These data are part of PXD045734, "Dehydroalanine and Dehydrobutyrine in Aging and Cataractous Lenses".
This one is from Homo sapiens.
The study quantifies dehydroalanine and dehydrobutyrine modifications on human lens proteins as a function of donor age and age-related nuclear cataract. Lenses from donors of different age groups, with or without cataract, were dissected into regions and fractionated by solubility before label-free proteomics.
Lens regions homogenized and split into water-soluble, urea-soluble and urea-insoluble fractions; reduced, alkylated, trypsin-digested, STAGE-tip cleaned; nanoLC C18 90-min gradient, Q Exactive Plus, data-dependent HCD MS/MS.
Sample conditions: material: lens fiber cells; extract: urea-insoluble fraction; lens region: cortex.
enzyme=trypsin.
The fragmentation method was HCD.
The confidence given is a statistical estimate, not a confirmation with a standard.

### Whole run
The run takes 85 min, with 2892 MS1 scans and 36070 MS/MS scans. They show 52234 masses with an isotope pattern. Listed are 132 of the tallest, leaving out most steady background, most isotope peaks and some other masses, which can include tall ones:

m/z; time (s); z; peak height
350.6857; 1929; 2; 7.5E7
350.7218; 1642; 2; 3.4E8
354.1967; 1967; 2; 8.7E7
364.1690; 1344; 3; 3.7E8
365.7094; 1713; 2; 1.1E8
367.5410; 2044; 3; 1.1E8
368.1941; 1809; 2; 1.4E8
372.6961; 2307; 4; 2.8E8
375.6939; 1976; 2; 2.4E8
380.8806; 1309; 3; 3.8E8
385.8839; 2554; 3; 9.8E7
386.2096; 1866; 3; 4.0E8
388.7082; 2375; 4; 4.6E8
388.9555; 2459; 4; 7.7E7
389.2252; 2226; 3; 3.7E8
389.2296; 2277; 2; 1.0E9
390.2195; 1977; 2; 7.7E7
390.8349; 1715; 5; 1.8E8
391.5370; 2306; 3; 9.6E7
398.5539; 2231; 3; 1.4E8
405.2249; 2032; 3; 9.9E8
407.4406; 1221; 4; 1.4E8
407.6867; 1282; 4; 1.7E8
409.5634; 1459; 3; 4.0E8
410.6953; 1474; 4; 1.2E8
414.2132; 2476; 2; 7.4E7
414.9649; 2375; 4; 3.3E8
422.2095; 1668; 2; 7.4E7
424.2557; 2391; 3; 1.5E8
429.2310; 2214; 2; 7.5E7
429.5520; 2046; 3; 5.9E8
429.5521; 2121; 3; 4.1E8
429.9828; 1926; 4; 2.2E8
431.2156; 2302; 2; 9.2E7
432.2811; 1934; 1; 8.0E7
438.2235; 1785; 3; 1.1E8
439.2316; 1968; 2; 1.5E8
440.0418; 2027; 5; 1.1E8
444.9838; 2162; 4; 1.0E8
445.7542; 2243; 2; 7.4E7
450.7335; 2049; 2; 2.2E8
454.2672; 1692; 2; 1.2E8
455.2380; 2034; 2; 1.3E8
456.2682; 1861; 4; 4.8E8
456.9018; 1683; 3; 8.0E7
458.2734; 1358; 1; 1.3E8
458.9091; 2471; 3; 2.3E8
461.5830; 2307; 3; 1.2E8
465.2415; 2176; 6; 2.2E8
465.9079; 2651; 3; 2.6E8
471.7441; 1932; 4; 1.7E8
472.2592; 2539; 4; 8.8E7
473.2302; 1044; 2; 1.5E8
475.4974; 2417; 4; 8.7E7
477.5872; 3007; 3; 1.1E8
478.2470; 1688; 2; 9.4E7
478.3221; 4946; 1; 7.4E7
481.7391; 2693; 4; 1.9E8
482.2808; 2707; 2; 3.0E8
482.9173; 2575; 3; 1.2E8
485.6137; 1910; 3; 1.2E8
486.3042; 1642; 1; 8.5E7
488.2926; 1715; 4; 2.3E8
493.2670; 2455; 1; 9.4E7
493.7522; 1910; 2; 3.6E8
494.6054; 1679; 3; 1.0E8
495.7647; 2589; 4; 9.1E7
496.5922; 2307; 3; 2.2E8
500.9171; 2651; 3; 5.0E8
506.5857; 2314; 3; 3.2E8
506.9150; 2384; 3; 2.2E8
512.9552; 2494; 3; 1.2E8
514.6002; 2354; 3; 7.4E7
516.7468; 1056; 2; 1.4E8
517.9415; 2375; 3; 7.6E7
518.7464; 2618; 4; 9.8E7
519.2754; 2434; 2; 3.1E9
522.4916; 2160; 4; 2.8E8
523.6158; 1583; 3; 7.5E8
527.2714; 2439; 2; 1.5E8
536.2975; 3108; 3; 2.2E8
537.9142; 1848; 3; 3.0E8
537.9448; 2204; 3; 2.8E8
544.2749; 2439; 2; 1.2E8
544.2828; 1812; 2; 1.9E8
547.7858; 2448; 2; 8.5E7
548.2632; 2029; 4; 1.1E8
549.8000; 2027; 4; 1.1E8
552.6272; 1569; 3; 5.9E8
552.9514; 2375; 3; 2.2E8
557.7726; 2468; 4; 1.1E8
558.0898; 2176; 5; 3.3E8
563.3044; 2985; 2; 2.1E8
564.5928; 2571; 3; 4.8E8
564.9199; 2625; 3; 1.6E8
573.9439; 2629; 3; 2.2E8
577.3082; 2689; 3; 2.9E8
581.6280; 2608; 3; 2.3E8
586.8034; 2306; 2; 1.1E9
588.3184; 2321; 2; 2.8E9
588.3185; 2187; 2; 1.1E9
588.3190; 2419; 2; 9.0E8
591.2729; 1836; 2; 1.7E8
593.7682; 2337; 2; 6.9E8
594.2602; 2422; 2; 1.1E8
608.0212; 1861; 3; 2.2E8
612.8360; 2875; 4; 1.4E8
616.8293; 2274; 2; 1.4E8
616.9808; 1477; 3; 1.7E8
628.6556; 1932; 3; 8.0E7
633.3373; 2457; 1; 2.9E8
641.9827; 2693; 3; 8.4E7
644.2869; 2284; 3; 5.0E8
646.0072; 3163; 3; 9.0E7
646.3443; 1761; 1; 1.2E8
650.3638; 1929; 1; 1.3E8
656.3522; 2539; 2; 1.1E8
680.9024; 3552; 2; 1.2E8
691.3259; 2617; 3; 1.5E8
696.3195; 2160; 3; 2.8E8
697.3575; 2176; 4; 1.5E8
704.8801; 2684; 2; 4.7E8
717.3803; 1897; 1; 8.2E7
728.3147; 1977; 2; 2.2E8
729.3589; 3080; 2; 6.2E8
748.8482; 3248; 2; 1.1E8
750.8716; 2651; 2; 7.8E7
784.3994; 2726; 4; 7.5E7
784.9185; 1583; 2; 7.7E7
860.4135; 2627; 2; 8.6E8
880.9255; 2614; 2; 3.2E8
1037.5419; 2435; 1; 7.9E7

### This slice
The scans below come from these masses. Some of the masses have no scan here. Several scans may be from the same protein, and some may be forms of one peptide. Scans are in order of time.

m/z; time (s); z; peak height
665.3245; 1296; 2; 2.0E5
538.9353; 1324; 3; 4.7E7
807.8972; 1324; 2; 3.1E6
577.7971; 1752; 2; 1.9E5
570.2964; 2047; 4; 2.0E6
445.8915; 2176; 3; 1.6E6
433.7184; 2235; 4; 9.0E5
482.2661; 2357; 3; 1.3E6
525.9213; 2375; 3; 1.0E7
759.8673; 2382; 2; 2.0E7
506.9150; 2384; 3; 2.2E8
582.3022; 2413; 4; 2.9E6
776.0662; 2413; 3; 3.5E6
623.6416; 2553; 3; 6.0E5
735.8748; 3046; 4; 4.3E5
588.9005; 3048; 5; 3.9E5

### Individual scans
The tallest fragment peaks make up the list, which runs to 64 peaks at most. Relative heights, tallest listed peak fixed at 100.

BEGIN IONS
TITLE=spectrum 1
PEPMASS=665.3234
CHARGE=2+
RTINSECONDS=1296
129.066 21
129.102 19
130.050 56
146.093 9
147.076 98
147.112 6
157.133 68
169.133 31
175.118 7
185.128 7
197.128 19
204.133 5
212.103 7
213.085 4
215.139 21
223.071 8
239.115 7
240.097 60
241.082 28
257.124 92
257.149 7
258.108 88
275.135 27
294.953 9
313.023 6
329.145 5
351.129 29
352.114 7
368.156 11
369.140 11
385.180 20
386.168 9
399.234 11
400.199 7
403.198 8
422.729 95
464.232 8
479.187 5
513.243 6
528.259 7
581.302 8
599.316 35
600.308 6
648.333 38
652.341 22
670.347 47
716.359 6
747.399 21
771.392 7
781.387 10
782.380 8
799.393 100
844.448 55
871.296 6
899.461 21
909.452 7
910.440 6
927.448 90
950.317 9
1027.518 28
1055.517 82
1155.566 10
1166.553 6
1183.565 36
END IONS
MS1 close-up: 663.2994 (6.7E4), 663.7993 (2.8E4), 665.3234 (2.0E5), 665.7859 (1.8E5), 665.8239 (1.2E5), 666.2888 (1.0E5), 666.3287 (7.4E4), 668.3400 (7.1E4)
Top hit: EIRAEAEQQQQ
Confidence: almost certain, 99%
Runners-up: none
Source protein: Phakinin (BFSP2, Q13515)
Fragment annotation: y1 +Q 147.076, y2 +Q 275.135, y3 +Q 403.198, b3 +EIR 399.234, b5 +AE 599.316, b6 +A 670.347, b7 +E 799.393, b7 2+ 400.199, b8 +Q 927.448, b8 2+ 464.232, b9 +Q 1055.517, b9 2+ 528.259, b10 +Q 1183.565, y1-H2O 129.066, y1-NH3 130.050, y2-H2O 257.124, y2-NH3 258.108, y3-H2O 385.180, y3-NH3 386.168, y4-H2O 513.243, b5-H2O 581.302, b6-H2O 652.341, b7-H2O 781.387, b7-NH3 782.380, b8-H2O 909.452, b8-NH3 910.440, b10-NH3 1166.553, a2 215.139, a8 899.461, a9 1027.518, a10 1155.566, AEQ internal 329.145

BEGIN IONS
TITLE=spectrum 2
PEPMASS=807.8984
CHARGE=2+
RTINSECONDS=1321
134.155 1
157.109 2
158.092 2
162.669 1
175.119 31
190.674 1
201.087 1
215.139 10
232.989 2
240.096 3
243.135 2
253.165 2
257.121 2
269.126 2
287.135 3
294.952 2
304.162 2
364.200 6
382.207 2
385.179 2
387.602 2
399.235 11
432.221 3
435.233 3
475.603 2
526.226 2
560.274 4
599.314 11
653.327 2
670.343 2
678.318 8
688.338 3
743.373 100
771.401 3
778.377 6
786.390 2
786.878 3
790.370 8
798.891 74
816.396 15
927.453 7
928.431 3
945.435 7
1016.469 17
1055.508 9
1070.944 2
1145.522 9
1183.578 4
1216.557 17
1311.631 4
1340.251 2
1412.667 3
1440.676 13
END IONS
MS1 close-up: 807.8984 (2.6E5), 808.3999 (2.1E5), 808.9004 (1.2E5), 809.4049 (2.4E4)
Relative to scan 1, this peptide measures about 285.15 Da heavier. Shared peaks include scan 1's b3, b5, b6, b8, b9 and b10. Shifted by that mass: scan 1's y1 to 432.221 (y3 here), y2 to 560.274 (y4 here), y3 to 688.338 (y5 here).
Top hit: EIRAEAEQQQQER
Confidence: almost certain, 99%
Runners-up: none
Source protein: Phakinin (BFSP2, Q13515)
Fragment annotation: y1 +R 175.119, y2 +E 304.162, y3 +Q 432.221, y4 +Q 560.274, y5 +Q 688.338, y6 +Q 816.396, y7 +E 945.435, y8 +A 1016.469, y9 +E 1145.522, y10 +A 1216.557, y12 2+ +IR 743.373, b2 +EI 243.135, b3 +R 399.235, b5 +AE 599.314, b6 +A 670.343, b8 +EQ 927.453, b9 +Q 1055.508, b10 +Q 1183.578, b11 +Q 1311.631, b12 +E 1440.676, y1-H2O 157.109, y1-NH3 158.092, y2-NH3 287.135, y11-NH3 2+ 678.318, b3-NH3 382.207, b6-NH3 653.327, a2 215.139, prec-H2O 2+ 798.891, AE internal 201.087

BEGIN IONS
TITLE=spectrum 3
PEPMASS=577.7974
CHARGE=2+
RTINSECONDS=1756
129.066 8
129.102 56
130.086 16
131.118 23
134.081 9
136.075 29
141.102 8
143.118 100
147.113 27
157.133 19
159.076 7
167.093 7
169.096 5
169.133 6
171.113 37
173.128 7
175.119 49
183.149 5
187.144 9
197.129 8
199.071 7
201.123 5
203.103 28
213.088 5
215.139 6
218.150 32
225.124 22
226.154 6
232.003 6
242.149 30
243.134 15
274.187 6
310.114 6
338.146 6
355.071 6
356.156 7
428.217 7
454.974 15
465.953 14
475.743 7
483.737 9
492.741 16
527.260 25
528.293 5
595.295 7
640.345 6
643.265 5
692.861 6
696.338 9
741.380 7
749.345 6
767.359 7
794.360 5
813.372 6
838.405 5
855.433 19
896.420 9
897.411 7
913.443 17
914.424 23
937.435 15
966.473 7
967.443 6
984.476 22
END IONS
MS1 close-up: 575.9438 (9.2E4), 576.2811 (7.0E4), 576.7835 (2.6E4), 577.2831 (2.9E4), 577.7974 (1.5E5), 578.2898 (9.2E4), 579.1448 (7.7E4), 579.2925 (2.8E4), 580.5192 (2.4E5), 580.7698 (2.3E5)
Top hit: GLENTLH[Carbamidomethyl]DAK
Confidence: about even, 60%
Runners-up: GLENTLHD[Carbamidomethyl]AK (less likely, 10%)
The doubt is over which residue is modified.
Source protein: Phakinin (BFSP2, Q13515), if the peptide is right
Fragment annotation under the best match: y1 +K 147.113, y2 +A 218.150, y4 +H[Carbamidomethyl]D 527.260, y5 +L 640.345, y7 +NT 855.433, y7 2+ 428.217, y8 +E 984.476, y8 2+ 492.741, b2 +GL 171.113, b8 937.435, y1-H2O 129.102, y1-NH3 130.086, y2-NH3 201.123, y7-NH3 838.405, y8-H2O 966.473, y8-NH3 967.443, y8-H2O 2+ 483.737, a2 143.118

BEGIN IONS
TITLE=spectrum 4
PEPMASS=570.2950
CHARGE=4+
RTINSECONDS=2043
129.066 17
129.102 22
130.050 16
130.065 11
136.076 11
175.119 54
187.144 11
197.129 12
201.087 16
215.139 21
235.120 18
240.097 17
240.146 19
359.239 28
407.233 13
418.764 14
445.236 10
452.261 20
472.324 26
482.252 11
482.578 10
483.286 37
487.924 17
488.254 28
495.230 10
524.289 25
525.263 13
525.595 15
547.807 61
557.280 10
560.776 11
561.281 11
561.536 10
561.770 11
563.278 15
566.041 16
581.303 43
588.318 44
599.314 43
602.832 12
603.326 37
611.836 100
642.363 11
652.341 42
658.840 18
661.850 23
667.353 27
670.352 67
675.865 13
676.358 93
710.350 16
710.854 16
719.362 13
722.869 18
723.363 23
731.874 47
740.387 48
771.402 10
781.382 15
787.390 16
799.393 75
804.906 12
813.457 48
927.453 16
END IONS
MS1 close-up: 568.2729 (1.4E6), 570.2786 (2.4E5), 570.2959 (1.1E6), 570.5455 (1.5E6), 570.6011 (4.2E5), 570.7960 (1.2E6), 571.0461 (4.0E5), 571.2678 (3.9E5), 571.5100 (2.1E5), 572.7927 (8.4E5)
Against scan 2, the neutral mass is about 663.37 Da heavier. Recurring here: scan 2's b5, b6, b8 and y1.
Top hit: EIRAEAEQQ[Deamidated]QQ[Deamidated]ERAHLLAR
Confidence: highly likely, 90%
Runners-up: none
Source protein: Phakinin (BFSP2, Q13515)
Fragment annotation: y1 +R 175.119, y3 +LA 359.239, y4 +L 472.324, y7 2+ +RAH 418.764, y8 2+ +E 483.286, y9 2+ +Q[Deamidated] 547.807, y10 2+ +Q 611.836, y11 2+ +Q[Deamidated] 676.358, y12 2+ +Q 740.387, y13 2+ +E 804.906, b5 599.314, b6 +A 670.352, b7 +E 799.393, b8 +Q 927.453, y10-H2O 2+ 602.832, y10-NH3 2+ 603.326, y11-H2O 2+ 667.353, y12-NH3 2+ 731.874, b4-H2O 452.261, b5-H2O 581.303, b6-H2O 652.341, b7-H2O 781.382, a2 215.139, a7 771.402, prec-NH3 4+ 566.041, AE internal 201.087

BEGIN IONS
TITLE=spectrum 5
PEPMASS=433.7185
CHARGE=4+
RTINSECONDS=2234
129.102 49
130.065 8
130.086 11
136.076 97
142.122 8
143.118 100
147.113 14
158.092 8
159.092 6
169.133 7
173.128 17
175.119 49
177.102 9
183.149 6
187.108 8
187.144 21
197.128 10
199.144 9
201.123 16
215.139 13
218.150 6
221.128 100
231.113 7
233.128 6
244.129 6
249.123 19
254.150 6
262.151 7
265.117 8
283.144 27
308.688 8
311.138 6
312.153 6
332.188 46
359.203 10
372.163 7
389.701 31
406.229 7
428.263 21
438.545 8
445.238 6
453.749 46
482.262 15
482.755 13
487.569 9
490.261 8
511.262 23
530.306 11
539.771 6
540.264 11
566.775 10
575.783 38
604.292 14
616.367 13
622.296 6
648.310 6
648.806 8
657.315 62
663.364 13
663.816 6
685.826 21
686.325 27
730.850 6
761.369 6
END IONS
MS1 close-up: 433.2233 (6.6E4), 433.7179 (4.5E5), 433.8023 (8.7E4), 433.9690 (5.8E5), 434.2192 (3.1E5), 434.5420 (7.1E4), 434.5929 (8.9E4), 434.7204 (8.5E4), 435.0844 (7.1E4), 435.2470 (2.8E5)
Top hit: ITFYEDK[Carboxymethyl]NFQGRR
Confidence: more likely than not, 75%
Runners-up: none
Source protein: Gamma-crystallin S (CRYGS, P22914), if the peptide is right
Fragment annotation: y1 +R 175.119, y3 3+ +GR 130.086, y5 +FQ 663.364, y5 2+ 332.188, y7 2+ +K[Carboxymethyl]N 482.262, y8 2+ +D 539.771, y9 2+ +E 604.292, y10 2+ +Y 685.826, y12 3+ +TF 540.264, b2 +IT 215.139, y1-NH3 158.092, b2-H2O 197.128, b10-H2O 2+ 663.816, a2 187.144, imm(Y) 136.076, y10 2+ iso1 686.325

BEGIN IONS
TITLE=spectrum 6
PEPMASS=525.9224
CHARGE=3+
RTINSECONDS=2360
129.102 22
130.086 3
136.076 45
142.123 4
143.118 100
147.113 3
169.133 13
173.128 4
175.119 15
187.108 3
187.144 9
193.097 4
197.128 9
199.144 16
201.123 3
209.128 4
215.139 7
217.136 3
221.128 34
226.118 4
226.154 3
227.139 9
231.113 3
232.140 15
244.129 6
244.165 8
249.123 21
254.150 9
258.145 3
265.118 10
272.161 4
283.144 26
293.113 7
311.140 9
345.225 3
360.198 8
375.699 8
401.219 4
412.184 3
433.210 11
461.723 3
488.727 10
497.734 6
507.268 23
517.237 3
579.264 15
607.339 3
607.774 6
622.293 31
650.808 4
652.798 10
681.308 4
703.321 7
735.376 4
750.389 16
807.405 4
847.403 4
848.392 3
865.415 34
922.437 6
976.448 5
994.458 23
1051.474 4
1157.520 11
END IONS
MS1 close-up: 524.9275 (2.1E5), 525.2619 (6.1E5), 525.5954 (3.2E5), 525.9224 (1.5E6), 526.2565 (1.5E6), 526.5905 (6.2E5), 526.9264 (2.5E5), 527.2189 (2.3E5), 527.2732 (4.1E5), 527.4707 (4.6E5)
Top hit: ITFYEDK[Carboxymethyl]NFQGR
Confidence: more likely than not, 75%
Runners-up: none
Source protein: Gamma-crystallin S (CRYGS, P22914), if the peptide is right
Fragment annotation: y1 +R 175.119, y2 +G 232.140, y3 +Q 360.198, y4 +F 507.268, y6 +K[Carboxymethyl]N 807.405, y7 +D 922.437, y7 2+ 461.723, y8 +E 1051.474, y9 2+ +Y 607.774, y10 2+ +F 681.308, b2 +IT 215.139, y8-H2O 2+ 517.237, b2-H2O 197.128, a2 187.144, TFY internal 412.184, imm(Y) 136.076

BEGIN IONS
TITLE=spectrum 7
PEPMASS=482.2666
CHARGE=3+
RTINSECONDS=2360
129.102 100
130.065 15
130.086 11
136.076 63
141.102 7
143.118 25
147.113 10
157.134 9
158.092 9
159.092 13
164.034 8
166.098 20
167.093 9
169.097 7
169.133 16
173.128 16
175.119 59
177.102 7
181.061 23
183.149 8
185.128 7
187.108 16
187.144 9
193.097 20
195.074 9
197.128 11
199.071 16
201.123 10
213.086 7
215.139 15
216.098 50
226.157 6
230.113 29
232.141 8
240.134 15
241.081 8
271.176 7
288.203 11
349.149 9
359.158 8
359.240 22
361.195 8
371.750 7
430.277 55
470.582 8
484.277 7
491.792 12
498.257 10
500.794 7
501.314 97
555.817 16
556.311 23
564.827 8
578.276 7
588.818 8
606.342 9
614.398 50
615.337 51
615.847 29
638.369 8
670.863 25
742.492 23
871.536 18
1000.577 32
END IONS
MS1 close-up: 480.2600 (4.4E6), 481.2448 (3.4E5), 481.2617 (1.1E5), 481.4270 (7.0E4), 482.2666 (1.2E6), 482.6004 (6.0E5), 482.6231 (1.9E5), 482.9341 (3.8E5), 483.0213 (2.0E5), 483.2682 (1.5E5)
Top hit: SQTQEEKLAAALR
Confidence: almost certain, 99%
Runners-up: none
Source protein: Phakinin (BFSP2, Q13515)
Fragment annotation: y1 +R 175.119, y2 +L 288.203, y3 +A 359.240, y4 +A 430.277, y5 +A 501.314, y6 +L 614.398, y7 +K 742.492, y7 2+ 371.750, y8 +E 871.536, y9 +E 1000.577, y9 2+ 500.794, y10 2+ +Q 564.827, b2 +SQ 216.098, y1-NH3 158.092, y2-NH3 271.176, y9-H2O 2+ 491.792, y10-H2O 2+ 555.817, y10-NH3 2+ 556.311, y11-H2O 2+ 606.342, y12-NH3 2+ 670.863, b2-NH3 199.071, LA-CO internal 157.134, LA internal 185.128, QT internal 230.113, TQE internal 359.158

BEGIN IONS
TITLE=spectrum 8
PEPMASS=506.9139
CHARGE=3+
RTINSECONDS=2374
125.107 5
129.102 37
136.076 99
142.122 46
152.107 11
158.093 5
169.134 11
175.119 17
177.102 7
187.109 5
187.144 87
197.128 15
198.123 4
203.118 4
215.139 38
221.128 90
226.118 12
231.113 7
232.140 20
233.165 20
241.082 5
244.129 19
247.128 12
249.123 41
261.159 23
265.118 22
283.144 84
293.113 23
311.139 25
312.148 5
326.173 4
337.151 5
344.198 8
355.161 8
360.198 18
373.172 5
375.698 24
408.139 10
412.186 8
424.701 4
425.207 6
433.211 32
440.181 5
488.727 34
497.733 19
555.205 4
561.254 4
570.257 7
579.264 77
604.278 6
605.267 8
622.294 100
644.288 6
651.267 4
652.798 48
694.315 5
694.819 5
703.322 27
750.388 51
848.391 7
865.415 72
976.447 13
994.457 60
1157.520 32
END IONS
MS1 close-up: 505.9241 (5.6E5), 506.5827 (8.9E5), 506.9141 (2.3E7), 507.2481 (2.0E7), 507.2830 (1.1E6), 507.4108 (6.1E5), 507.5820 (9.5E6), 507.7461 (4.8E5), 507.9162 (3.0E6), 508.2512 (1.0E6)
Top hit: ITFYEDKN[Deamidated]FQGR
Confidence: highly likely, 90%
Runners-up: none
Source protein: Gamma-crystallin S (CRYGS, P22914)
Fragment annotation: y1 +R 175.119, y2 +G 232.140, y3 +Q 360.198, y5 +N[Deamidated]F 622.294, y6 +K 750.388, y6 2+ 375.698, y7 +D 865.415, y7 2+ 433.211, y8 +E 994.457, y8 2+ 497.733, y9 +Y 1157.520, y9 2+ 579.264, y10 2+ +F 652.798, y11 2+ +T 703.322, b2 +IT 215.139, y1-NH3 158.093, y5-NH3 605.267, y7-NH3 848.391, y7-NH3 2+ 424.701, y8-H2O 976.447, y8-H2O 2+ 488.727, y9-H2O 2+ 570.257, y11-H2O 2+ 694.315, b2-H2O 197.128, b3-H2O 344.198, a2 187.144, TF-CO internal 221.128, TF-H2O internal 231.113, DK internal 244.129, TF internal 249.123, YE-CO internal 265.118, FY-CO internal 283.144, YE internal 293.113, FY internal 311.139, EDK-H2O internal 355.161, EDK internal 373.172, YED internal 408.139, TFY internal 412.186, FYE internal 440.181, FYED internal 555.205, imm(Y) 136.076, y11-H2O 2+ iso1 694.819

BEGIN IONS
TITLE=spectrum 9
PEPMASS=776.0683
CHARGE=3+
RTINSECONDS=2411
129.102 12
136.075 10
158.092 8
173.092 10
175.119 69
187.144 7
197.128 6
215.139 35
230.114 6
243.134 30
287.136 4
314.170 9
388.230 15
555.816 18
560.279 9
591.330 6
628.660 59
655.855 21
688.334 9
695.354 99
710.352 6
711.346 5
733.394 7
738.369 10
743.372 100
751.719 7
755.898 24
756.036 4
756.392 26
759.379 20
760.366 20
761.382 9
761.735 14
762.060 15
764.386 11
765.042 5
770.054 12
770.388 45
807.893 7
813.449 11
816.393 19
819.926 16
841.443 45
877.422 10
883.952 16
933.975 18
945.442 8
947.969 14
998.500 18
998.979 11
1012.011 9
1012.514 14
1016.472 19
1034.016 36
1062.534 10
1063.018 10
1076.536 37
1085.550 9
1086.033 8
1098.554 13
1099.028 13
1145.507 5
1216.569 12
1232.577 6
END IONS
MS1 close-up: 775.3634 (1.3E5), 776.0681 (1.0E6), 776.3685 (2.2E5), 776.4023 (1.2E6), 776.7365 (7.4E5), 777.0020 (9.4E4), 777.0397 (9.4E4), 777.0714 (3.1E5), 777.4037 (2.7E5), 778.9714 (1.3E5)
Compared with scan 2, this peptide measures about 711.40 Da heavier. Recurring here: that scan's y1, y4, y5, y6, y7, y8, y9 and y12 2+.
Top hit: LEAELREIRAEAEQQQQER
Confidence: almost certain, 99%
Runners-up: none
Source protein: Phakinin (BFSP2, Q13515)
Fragment annotation: y1 +R 175.119, y4 +QQE 560.279, y5 +Q 688.334, y6 +Q 816.393, y7 +E 945.442, y8 +A 1016.472, y9 +E 1145.507, y12 2+ +IRA 743.372, y13 2+ +E 807.893, y17 3+ 695.354, y18 3+ +E 738.369, b2 +LE 243.134, b3 +A 314.170, b7 841.443, b9 2+ +IR 555.816, b10 2+ +A 591.330, b11 2+ +E 655.855, b13 2+ +AE 755.898, b14 2+ +Q 819.926, b15 2+ +Q 883.952, b17 2+ +QQ 1012.011, b18 2+ +E 1076.536, y1-NH3 158.092, y2-NH3 287.136, y14-NH3 2+ 877.422, y15-NH3 2+ 933.975, y16-NH3 2+ 998.500, y17-NH3 2+ 1034.016, a2 215.139, a7 813.449, prec-H2O 3+ 770.054, prec-NH3 3+ 770.388, b17 2+ iso1 1012.514

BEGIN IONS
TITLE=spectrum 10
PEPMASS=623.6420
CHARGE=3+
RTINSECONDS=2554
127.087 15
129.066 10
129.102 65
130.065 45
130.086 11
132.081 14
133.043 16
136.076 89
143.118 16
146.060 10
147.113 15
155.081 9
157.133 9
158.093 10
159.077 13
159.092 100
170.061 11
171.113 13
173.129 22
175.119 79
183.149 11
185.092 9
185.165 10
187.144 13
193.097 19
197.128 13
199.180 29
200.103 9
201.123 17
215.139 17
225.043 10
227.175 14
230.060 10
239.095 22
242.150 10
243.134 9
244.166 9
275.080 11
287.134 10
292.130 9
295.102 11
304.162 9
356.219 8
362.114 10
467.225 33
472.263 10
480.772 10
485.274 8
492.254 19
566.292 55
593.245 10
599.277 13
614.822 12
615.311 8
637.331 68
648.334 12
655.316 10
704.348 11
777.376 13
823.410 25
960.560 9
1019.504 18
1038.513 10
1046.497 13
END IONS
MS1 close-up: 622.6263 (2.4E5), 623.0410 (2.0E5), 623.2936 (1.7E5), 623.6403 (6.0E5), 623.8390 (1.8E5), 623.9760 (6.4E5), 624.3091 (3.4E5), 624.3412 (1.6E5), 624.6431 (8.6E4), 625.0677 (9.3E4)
Top hit: C[Carbamidomethyl]NSIKVEGGTWAVYER
Confidence: almost certain, 99%
Runners-up: none
Source protein: Gamma-crystallin S (CRYGS, P22914)
Fragment annotation: y1 +R 175.119, y2 +E 304.162, y3 +Y 467.225, y4 +V 566.292, y5 +A 637.331, y6 +W 823.410, b2 +C[Carbamidomethyl]N 275.080, b3 +S 362.114, b10 1046.497, y1-NH3 158.093, y2-NH3 287.134, a1 133.043, AV-CO internal 143.118, GT internal 159.077, AV internal 171.113, SI-CO internal 173.129, SI internal 201.123, imm(Y) 136.076, imm(W) 159.092

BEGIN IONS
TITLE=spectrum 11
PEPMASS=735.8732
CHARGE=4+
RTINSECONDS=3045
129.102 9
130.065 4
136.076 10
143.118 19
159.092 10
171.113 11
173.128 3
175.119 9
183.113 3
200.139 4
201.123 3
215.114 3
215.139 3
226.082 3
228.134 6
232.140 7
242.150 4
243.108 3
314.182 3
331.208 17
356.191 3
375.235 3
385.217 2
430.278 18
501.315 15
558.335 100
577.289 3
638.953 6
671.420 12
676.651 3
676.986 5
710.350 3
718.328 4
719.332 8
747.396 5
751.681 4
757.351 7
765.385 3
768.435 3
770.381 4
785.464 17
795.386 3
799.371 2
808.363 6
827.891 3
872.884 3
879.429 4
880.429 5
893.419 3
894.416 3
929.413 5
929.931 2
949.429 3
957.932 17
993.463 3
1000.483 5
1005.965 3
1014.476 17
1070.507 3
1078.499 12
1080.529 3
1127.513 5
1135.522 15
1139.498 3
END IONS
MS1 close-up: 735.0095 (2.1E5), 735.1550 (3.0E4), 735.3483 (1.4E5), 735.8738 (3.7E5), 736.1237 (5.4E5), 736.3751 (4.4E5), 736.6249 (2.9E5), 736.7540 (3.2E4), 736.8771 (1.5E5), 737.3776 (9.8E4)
Top hit: GLENTLHDAKHWHDMELQNLGAVVGR
Confidence: almost certain, 99%
Runners-up: none
Source protein: Phakinin (BFSP2, Q13515)
Fragment annotation: y1 +R 175.119, y2 +G 232.140, y3 +V 331.208, y4 +V 430.278, y5 +A 501.315, y6 +G 558.335, y7 +L 671.420, y8 +N 785.464, b2 +GL 171.113, b7 765.385, b13 2+ 770.381, b14 2+ +D 827.891, b15 2+ +M 893.419, b16 2+ +E 957.932, b16 3+ 638.953, b17 2+ +L 1014.476, b17 3+ 676.651, b18 2+ +Q 1078.499, b18 3+ 719.332, b19 2+ +N 1135.522, b19 3+ 757.351, y2-NH3 215.114, y3-NH3 314.182, y8-NH3 768.435, b16-NH3 2+ 949.429, b17-NH3 2+ 1005.965, a2 143.118, AK internal 200.139, TL internal 215.139, NL internal 228.134, LQ internal 242.150, QN internal 243.108, LQN internal 356.191, imm(W) 159.092, b17 3+ iso1 676.986

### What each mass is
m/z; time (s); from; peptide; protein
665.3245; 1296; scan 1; EIRAEAEQQQQ; BFSP2
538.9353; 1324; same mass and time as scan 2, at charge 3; EIRAEAEQQQQER; BFSP2
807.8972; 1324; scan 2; EIRAEAEQQQQER; BFSP2
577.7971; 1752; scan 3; GLENTLH[Carbamidomethyl]DAK (uncertain); BFSP2, if the peptide is right
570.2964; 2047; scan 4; EIRAEAEQQ[Deamidated]QQ[Deamidated]ERAHLLAR; BFSP2
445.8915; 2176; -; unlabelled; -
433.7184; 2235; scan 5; ITFYEDK[Carboxymethyl]NFQGRR (uncertain); CRYGS, if the peptide is right
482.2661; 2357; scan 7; SQTQEEKLAAALR; BFSP2
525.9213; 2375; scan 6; ITFYEDK[Carboxymethyl]NFQGR (uncertain); CRYGS, if the peptide is right
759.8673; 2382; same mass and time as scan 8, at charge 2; ITFYEDKN[Deamidated]FQGR; CRYGS
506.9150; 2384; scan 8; ITFYEDKN[Deamidated]FQGR; CRYGS
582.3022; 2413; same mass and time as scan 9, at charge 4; LEAELREIRAEAEQQQQER; BFSP2
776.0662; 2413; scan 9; LEAELREIRAEAEQQQQER; BFSP2
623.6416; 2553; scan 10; C[Carbamidomethyl]NSIKVEGGTWAVYER; CRYGS
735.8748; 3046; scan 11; GLENTLHDAKHWHDMELQNLGAVVGR; BFSP2
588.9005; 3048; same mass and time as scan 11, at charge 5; GLENTLHDAKHWHDMELQNLGAVVGR; BFSP2

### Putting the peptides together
- Scans 1, 2, 4, 7, 9 and 11: 6 peptides of Phakinin (BFSP2, Q13515). These scans cover residues 306-318 and 344-394 of its 415 residues. Scan 3 may belong here too.
- Scans 8 and 10: 2 peptides of Gamma-crystallin S (CRYGS, P22914). These scans cover residues 8-19 and 37-52 of its 178 residues. Scans 5 and 6 may belong here too.